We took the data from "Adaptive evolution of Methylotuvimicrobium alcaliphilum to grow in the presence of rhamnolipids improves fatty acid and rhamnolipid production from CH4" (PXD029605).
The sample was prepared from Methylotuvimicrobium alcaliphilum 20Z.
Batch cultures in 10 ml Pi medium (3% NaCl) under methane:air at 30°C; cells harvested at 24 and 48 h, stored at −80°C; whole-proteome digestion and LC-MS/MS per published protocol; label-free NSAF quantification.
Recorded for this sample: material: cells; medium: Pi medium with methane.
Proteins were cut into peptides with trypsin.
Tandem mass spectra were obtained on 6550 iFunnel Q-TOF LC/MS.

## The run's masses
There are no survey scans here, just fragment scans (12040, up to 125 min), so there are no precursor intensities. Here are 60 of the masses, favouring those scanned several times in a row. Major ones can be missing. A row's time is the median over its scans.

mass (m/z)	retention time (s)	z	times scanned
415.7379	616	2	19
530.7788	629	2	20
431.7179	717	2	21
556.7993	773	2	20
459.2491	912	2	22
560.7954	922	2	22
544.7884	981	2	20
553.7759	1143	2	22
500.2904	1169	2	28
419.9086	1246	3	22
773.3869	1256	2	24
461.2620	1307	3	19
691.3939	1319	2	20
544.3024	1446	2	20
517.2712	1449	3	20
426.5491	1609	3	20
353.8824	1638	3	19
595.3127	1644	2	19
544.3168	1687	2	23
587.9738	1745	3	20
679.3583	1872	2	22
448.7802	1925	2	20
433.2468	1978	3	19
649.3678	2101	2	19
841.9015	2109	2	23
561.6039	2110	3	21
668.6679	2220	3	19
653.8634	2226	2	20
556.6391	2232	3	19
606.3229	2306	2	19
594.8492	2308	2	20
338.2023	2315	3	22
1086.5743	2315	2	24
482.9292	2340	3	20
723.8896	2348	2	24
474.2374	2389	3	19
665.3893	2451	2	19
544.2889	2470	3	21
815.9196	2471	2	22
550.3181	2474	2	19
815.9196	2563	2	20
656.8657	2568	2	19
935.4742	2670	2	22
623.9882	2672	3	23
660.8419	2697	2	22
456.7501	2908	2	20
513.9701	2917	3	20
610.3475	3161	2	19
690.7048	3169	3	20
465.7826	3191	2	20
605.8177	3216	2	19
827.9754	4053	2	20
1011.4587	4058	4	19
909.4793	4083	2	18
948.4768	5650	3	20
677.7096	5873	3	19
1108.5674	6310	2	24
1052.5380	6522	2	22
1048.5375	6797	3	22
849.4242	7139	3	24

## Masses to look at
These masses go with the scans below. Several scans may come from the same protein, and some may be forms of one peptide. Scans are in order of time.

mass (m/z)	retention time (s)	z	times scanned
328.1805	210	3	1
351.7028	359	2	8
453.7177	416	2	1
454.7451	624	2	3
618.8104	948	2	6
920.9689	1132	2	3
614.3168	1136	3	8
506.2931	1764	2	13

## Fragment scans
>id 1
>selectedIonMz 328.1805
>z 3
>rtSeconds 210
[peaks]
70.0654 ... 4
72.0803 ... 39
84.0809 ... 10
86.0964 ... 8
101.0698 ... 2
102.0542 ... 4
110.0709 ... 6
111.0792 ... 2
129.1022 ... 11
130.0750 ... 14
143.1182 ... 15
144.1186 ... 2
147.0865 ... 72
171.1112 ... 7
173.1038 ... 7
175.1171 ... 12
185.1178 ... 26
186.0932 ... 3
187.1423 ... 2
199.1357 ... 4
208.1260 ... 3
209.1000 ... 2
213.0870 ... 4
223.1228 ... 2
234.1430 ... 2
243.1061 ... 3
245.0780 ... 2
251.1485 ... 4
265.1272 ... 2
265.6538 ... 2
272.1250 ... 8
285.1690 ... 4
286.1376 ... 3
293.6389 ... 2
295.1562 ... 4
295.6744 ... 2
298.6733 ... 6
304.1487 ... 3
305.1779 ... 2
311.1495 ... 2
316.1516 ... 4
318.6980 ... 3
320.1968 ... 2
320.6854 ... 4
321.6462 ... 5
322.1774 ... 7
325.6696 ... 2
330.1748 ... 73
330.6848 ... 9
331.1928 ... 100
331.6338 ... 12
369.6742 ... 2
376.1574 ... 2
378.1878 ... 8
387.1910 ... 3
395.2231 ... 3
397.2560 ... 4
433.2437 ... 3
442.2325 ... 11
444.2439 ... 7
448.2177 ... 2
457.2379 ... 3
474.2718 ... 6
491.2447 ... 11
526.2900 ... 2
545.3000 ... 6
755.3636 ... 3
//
Best hit: VKNDELHK
Posterior probability: 0.90
Protein: Large ribosomal subunit protein uL2 (rplB, G4STL5)
Identified fragments:
  397.26 y3 +LHK
  526.29 y4 +E
  755.36 y6 +ND
  378.19 y6++
  442.23 y7++ +K
  295.16 y7+++
  457.24 b4
  293.64 b5++ +E
  129.10 y1-H2O
  369.67 y6-NH3++
  322.18 prec-H2O+++
  72.08 immonium V
  84.08 immonium K-NH3
  86.10 immonium L/I
  102.05 immonium E
  110.07 immonium H

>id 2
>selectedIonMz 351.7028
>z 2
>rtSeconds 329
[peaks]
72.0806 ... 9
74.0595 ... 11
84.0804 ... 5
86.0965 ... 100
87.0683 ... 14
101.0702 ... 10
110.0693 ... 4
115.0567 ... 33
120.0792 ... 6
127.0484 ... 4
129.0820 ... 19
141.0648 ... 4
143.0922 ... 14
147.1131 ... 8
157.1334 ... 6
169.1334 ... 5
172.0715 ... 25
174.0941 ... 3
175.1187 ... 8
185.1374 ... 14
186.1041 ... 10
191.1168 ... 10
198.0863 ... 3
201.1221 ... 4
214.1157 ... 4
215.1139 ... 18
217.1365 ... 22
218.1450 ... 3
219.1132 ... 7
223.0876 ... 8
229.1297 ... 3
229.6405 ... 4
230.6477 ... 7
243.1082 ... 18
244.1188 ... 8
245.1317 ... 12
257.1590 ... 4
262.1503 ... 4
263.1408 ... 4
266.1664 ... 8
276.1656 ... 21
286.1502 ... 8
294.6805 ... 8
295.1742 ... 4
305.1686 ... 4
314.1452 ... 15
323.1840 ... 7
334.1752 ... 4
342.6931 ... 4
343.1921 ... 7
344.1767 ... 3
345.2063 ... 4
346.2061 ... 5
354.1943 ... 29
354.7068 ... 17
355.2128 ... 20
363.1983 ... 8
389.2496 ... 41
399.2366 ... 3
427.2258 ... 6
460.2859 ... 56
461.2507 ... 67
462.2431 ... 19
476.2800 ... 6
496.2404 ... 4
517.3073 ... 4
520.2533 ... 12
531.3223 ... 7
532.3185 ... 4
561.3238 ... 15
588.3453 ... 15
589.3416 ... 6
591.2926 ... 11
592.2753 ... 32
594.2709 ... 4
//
Best hit: no confident match

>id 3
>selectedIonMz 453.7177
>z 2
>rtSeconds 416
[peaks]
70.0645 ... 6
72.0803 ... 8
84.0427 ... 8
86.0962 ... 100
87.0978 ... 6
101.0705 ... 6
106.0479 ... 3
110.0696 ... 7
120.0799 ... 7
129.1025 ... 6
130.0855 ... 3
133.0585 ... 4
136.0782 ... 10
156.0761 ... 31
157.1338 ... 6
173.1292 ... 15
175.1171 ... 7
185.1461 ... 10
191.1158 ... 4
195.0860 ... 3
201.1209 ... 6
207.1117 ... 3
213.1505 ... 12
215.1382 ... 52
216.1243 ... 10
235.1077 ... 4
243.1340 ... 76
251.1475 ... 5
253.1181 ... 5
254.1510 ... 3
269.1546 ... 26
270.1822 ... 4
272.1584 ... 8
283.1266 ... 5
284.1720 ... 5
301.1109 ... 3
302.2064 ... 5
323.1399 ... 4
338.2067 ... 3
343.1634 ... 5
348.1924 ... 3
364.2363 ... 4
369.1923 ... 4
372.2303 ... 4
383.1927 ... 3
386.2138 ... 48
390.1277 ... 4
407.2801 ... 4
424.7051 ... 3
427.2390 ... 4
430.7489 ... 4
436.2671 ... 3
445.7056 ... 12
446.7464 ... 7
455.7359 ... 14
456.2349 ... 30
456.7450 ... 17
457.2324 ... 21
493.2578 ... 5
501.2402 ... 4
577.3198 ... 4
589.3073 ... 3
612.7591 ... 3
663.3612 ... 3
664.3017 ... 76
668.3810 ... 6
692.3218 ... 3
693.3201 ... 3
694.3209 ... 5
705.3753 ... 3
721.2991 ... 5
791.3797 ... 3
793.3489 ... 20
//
Best hit: IEYDPNR
Posterior probability: 0.99
Protein: Large ribosomal subunit protein uL2 (rplB, G4STL5)
Identified fragments:
  175.12 y1 +R
  386.21 y3 +PN
  501.24 y4 +D
  664.30 y5 +Y
  793.35 y6 +E
  243.13 b2 +IE
  369.19 y3-NH3
  215.14 a2
  70.06 immonium P
  84.04 immonium E-H2O
  86.10 immonium L/I
  136.08 immonium Y

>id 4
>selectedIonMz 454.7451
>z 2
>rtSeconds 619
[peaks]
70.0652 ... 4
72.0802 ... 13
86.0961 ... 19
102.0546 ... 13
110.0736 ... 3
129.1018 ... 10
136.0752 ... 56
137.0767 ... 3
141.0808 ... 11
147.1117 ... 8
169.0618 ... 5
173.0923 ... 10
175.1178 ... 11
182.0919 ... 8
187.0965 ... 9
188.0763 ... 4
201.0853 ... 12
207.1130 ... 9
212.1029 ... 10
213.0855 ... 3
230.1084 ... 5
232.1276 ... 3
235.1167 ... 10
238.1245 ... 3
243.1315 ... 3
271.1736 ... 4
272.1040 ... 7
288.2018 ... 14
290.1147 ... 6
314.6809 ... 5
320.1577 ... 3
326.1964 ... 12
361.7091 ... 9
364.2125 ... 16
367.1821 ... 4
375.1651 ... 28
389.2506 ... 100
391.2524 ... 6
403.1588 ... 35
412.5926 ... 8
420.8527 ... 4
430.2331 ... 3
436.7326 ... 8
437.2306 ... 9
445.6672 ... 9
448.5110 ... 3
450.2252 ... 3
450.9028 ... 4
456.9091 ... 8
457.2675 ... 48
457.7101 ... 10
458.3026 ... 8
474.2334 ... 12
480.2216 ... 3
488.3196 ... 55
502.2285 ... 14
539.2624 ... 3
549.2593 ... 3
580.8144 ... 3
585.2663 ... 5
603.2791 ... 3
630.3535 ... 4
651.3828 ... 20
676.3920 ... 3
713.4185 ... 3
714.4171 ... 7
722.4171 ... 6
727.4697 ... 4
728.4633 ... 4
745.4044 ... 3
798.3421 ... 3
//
Best hit: EGAYVTIR
Posterior probability: 0.99
Protein: Large ribosomal subunit protein uL2 (rplB, G4STL5)
Identified fragments:
  175.12 y1 +R
  288.20 y2 +I
  389.25 y3 +T
  488.32 y4 +V
  651.38 y5 +Y
  326.20 y5++
  722.42 y6 +A
  361.71 y6++
  271.17 y2-NH3
  169.06 b2-H2O
  403.16 b4-H2O
  502.23 b5-H2O
  603.28 b6-H2O
  102.05 a1
  72.08 immonium V
  86.10 immonium L/I
  136.08 immonium Y
  137.08 immonium Y 13C

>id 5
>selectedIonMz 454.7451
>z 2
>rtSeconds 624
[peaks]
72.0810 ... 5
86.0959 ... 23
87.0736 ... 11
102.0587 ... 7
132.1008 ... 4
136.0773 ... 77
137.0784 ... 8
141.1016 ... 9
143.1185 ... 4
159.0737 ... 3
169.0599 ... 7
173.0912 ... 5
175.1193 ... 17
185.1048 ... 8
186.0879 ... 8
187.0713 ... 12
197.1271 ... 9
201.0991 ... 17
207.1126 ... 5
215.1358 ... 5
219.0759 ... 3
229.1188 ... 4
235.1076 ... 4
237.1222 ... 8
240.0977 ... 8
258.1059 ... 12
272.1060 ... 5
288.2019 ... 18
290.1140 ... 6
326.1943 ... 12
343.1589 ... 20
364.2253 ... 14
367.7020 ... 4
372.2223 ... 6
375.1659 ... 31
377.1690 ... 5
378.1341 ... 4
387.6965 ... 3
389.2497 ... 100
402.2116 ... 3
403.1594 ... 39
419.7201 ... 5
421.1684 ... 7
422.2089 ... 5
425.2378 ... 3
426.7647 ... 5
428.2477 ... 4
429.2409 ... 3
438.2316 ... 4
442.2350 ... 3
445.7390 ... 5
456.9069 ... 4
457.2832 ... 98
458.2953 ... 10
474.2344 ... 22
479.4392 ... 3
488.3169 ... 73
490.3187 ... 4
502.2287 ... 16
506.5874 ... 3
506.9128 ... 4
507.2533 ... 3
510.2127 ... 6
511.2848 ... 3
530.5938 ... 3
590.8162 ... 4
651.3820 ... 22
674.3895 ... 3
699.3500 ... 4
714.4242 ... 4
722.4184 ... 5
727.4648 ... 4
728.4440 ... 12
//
Same precursor as scan 4 and at about the same time. The peaks in common include scan 4's y1, y2, y3, y4, y5, y5++ and y6.
Best hit: EGAYVTIR
Posterior probability: 0.99
Protein: Large ribosomal subunit protein uL2 (rplB, G4STL5)
Identified fragments:
  175.12 y1 +R
  288.20 y2 +I
  389.25 y3 +T
  488.32 y4 +V
  651.38 y5 +Y
  326.19 y5++
  722.42 y6 +A
  187.07 b2 +EG
  258.11 b3 +A
  421.17 b4 +Y
  372.22 y3-NH3
  169.06 b2-H2O
  240.10 b3-H2O
  403.16 b4-H2O
  502.23 b5-H2O
  159.07 a2
  445.74 prec-H2O++
  207.11 internal AY-CO
  235.11 internal AY
  72.08 immonium V
  86.10 immonium L/I
  136.08 immonium Y

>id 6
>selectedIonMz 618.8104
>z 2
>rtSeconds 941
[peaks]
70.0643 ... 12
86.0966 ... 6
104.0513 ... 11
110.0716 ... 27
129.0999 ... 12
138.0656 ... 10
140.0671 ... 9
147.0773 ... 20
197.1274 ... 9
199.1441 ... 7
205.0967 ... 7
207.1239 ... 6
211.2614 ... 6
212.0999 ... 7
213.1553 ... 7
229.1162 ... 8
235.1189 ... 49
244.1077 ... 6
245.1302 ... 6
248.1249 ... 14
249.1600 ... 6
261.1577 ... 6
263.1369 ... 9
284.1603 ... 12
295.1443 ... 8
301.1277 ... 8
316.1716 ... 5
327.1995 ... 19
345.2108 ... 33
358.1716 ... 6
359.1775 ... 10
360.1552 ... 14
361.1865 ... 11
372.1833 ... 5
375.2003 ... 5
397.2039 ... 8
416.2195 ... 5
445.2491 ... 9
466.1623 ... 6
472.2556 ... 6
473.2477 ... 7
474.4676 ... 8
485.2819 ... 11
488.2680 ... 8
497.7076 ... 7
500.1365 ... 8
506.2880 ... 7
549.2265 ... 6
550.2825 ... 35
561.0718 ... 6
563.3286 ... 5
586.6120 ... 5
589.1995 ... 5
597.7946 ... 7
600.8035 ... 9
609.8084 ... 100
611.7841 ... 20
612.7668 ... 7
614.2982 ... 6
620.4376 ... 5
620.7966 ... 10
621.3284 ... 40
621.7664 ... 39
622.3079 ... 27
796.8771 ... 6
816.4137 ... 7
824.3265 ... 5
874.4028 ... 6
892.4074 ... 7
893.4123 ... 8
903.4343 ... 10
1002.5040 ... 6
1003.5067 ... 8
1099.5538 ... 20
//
Best hit: HPVSPWGMPTK
Posterior probability: 0.99
Protein: Large ribosomal subunit protein uL2 (rplB, G4STL5)
Identified fragments:
  345.21 y3 +PTK
  816.41 y7
  903.43 y8 +S
  1002.50 y9 +V
  1099.55 y10 +P
  550.28 y10++
  235.12 b2 +HP
  892.41 b8
  129.10 y1-H2O
  327.20 y3-H2O
  316.17 b3-H2O
  372.18 b7-H2O++
  874.40 b8-H2O
  207.12 a2
  609.81 prec-H2O++
  284.16 internal PVS
  70.06 immonium P
  104.05 immonium M
  110.07 immonium H

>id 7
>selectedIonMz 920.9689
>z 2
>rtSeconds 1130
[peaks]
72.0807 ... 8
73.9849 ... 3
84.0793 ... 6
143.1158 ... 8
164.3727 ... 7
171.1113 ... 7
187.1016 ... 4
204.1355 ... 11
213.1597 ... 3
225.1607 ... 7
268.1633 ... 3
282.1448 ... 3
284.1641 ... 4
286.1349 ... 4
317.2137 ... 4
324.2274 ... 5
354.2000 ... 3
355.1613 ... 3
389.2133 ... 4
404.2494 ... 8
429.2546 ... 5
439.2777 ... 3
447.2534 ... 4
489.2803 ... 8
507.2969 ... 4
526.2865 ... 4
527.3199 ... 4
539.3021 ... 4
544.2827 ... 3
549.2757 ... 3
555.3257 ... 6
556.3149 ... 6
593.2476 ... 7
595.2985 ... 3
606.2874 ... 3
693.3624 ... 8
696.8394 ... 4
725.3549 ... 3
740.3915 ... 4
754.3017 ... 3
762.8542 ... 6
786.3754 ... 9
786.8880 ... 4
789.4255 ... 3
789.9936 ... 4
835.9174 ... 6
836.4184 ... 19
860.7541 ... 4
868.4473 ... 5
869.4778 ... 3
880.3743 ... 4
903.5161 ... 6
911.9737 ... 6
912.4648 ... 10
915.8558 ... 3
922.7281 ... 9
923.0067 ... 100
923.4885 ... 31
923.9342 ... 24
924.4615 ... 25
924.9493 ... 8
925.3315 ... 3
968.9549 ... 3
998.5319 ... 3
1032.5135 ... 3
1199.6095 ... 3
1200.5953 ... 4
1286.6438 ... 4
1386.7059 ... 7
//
Best hit: AVVGEVSNSEHNLTSLGK
Posterior probability: 0.99
Protein: Large ribosomal subunit protein uL2 (rplB, G4STL5)
Identified fragments:
  204.14 y2 +GK
  317.21 y3 +L
  404.25 y4 +S
  869.48 y8
  998.53 y9 +E
  1199.61 y11 +NS
  1286.64 y12 +S
  693.36 y13++ +V
  786.38 y15++ +GE
  835.92 y16++ +V
  171.11 b2 +AV
  762.85 b15++
  143.12 a2
  911.97 prec-H2O++
  912.46 prec-NH3++
  72.08 immonium V
  84.08 immonium K-NH3

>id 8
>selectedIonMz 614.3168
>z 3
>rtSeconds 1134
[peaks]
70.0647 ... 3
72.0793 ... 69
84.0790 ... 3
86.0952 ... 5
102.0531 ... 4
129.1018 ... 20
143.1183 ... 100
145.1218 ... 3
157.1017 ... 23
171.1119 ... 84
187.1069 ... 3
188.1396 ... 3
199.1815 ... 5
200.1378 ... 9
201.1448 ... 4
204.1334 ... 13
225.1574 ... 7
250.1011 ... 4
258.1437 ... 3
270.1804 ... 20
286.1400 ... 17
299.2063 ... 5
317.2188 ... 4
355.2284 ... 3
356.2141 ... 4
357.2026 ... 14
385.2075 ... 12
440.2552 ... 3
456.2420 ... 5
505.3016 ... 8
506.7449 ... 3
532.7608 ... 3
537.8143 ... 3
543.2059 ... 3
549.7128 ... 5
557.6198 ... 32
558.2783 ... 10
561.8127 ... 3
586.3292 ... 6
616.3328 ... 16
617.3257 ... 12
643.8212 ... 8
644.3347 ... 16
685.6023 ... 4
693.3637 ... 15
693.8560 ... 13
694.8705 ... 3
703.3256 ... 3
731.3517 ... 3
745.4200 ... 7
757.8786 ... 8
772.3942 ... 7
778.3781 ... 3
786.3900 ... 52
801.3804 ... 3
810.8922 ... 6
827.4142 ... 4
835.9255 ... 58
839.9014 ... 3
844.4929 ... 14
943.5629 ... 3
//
The same neutral mass as scan 7, at another charge and at about the same time. Shared peaks include scan 7's b2, y2, y3, y13++, y15++ and y16++.
Best hit: AVVGEVSNSEHNLTSLGK
Posterior probability: 0.90
Protein: Large ribosomal subunit protein uL2 (rplB, G4STL5)
Identified fragments:
  204.13 y2 +GK
  317.22 y3 +L
  505.30 y5 +TS
  643.82 y12++
  693.36 y13++ +V
  757.88 y14++ +E
  786.39 y15++ +G
  835.93 y16++ +V
  557.62 y16+++
  171.11 b2 +AV
  270.18 b3 +V
  456.24 b5 +GE
  129.10 y1-H2O
  187.11 y2-NH3
  299.21 y3-H2O
  827.41 y16-NH3++
  810.89 b16-NH3++
  143.12 a2
  258.14 internal SLG
  286.14 internal VGE
  385.21 internal VVGE
  72.08 immonium V
  86.10 immonium L/I

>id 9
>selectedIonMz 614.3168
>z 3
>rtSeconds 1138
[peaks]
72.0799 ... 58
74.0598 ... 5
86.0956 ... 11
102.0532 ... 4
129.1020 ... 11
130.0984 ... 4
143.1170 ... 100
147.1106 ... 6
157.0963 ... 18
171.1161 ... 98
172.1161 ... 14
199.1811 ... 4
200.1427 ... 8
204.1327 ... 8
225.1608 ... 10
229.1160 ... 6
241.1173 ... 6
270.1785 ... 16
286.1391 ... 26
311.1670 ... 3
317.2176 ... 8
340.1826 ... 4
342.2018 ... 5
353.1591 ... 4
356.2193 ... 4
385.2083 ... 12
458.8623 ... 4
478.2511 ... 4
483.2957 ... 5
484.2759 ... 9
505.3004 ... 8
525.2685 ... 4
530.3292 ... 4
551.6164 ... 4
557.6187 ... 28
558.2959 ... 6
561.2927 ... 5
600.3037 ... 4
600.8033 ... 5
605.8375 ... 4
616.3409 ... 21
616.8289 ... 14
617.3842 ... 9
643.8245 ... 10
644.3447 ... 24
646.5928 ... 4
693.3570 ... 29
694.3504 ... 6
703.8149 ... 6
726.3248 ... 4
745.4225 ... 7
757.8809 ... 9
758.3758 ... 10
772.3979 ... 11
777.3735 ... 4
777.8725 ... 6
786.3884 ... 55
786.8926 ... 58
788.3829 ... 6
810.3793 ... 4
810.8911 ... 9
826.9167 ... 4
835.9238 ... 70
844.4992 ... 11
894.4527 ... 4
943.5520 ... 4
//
The same precursor as scan 8 and at about the same time. Recurring here: scan 8's y3, y5, y12++, y13++, y14++, y15++, y16++ and y16+++.
Best hit: AVVGEVSNSEHNLTSLGK
Posterior probability: 0.99
Protein: Large ribosomal subunit protein uL2 (rplB, G4STL5)
Identified fragments:
  147.11 y1 +K
  74.06 y1++
  204.13 y2 +G
  317.22 y3 +L
  505.30 y5 +TS
  600.30 y11++
  643.82 y12++ +S
  693.36 y13++ +V
  757.88 y14++ +E
  786.39 y15++ +G
  835.92 y16++ +V
  557.62 y16+++
  171.12 b2 +AV
  270.18 b3 +V
  129.10 y1-H2O
  777.37 y15-H2O++
  777.87 y15-NH3++
  826.92 y16-H2O++
  810.89 b16-NH3++
  143.12 a2
  157.10 internal VG
  286.14 internal VGE
  385.21 internal VVGE
  72.08 immonium V
  86.10 immonium L/I
  600.80 y11++ 13C
  758.38 y14++ 13C
  786.89 y15++ 13C

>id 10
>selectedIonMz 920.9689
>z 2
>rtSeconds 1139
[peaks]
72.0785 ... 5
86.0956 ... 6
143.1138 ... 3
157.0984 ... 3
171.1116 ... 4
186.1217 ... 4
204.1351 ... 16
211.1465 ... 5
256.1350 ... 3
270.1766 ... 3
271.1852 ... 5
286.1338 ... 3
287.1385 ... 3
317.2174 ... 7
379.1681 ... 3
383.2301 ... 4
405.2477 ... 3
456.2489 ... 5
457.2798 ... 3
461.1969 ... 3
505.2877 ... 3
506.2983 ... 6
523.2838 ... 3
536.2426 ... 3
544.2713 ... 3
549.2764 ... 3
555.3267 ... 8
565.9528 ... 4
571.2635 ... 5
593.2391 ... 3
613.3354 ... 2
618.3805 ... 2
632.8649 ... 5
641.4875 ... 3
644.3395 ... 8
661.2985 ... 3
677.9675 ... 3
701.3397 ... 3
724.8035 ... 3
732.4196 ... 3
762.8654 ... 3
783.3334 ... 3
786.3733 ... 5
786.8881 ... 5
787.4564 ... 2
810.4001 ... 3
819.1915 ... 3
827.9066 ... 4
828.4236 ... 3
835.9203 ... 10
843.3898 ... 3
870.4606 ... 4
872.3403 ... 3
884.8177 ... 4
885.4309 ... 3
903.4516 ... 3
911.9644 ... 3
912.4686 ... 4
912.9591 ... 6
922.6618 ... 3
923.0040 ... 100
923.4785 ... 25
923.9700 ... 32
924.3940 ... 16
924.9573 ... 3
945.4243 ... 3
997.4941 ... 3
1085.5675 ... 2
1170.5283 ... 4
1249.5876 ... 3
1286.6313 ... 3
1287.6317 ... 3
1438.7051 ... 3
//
The same precursor as scan 7 and at about the same time. Shared peaks include that scan's b2, b15++, y2, y3, y12, y15++ and y16++.
Best hit: AVVGEVSNSEHNLTSLGK
Posterior probability: 0.99
Protein: Large ribosomal subunit protein uL2 (rplB, G4STL5)
Identified fragments:
  204.14 y2 +GK
  317.22 y3 +L
  618.38 y6 +LTS
  732.42 y7 +N
  1085.57 y10 +SEH
  1286.63 y12 +SN
  786.37 y15++ +GEV
  835.92 y16++ +V
  171.11 b2 +AV
  270.18 b3 +V
  456.25 b5 +GE
  762.87 b15++
  186.12 y2-H2O
  810.40 b16-H2O++
  911.96 prec-H2O++
  912.47 prec-NH3++
  72.08 immonium V
  86.10 immonium L/I
  1287.63 y12 13C

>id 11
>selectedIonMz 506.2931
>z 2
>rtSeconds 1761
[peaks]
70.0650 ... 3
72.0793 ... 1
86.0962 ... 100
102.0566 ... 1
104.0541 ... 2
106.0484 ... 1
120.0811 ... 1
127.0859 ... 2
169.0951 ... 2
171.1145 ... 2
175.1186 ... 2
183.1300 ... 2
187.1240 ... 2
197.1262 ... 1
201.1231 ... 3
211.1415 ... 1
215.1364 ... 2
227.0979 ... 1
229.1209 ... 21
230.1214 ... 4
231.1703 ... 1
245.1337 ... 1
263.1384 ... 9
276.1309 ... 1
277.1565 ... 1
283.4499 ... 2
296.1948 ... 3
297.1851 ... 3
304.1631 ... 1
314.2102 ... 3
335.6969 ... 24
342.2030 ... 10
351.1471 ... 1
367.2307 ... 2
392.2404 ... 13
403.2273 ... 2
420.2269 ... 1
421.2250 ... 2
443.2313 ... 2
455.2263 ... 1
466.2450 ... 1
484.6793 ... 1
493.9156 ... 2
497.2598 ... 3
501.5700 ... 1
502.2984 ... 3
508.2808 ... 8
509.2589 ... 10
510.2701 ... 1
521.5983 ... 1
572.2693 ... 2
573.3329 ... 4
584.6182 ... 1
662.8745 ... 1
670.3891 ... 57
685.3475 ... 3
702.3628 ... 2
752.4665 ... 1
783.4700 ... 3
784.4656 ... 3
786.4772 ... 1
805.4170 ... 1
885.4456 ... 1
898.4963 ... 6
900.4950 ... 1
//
Best hit: IDIPAVVER
Posterior probability: 0.99
Protein: Large ribosomal subunit protein uL2 (rplB, G4STL5)
Identified fragments:
  175.12 y1 +R
  304.16 y2 +E
  403.23 y3 +V
  502.30 y4 +V
  573.33 y5 +A
  670.39 y6 +P
  335.70 y6++
  783.47 y7 +I
  392.24 y7++
  898.50 y8 +D
  229.12 b2 +ID
  342.20 b3 +I
  201.12 a2
  314.21 a3
  169.10 internal PA
  171.11 internal AV
  367.23 internal PAVV
  70.07 immonium P
  72.08 immonium V
  86.10 immonium L/I

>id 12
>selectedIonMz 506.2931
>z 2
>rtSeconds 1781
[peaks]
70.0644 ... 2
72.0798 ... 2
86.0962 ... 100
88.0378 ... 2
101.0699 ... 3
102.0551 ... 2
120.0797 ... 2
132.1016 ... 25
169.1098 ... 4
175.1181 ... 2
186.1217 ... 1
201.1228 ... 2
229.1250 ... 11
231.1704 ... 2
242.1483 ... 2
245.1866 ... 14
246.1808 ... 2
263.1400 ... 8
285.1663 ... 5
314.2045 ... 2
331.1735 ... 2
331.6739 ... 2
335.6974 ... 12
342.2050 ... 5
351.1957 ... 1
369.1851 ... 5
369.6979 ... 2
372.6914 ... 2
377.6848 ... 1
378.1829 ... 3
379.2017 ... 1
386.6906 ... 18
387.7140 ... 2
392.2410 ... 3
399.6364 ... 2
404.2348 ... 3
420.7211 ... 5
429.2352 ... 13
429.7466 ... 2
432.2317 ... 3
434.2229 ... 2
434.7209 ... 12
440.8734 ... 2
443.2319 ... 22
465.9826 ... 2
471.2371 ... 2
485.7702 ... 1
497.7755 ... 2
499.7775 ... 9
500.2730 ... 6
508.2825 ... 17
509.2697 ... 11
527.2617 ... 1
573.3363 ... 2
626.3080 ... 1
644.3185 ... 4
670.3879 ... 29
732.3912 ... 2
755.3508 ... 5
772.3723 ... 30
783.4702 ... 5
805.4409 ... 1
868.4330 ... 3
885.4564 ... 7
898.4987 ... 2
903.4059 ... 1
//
The same precursor as scan 11 and at about the same time. The peaks in common include that scan's b3, y1, y5, y6, y6++, y7, y7++ and y8.
Best hit: IDIPAVVER
Posterior probability: 0.98
Protein: Large ribosomal subunit protein uL2 (rplB, G4STL5)
Identified fragments:
  175.12 y1 +R
  573.34 y5
  670.39 y6 +P
  335.70 y6++
  783.47 y7 +I
  392.24 y7++
  898.50 y8 +D
  342.21 b3 +IDI
  201.12 a2
  314.20 a3
  497.78 prec-NH3++
  70.06 immonium P
  72.08 immonium V
  86.10 immonium L/I
  88.04 immonium D
  102.06 immonium E

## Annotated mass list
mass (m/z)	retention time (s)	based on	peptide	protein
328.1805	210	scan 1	VKNDELHK	rplB
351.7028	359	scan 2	unknown	-
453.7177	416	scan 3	IEYDPNR	rplB
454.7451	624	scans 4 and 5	EGAYVTIR	rplB
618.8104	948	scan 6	HPVSPWGMPTK	rplB
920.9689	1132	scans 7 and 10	AVVGEVSNSEHNLTSLGK	rplB
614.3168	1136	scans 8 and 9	AVVGEVSNSEHNLTSLGK	rplB
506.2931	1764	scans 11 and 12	IDIPAVVER	rplB

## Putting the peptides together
- Scans 1, 3, 4, 5, 6, 7, 8, 9, 10, 11 and 12: 6 peptides of Large ribosomal subunit protein uL2 (rplB, G4STL5). These scans cover residues 19-26, 72-87, 168-175, 190-207 and 244-254 of its 275 residues.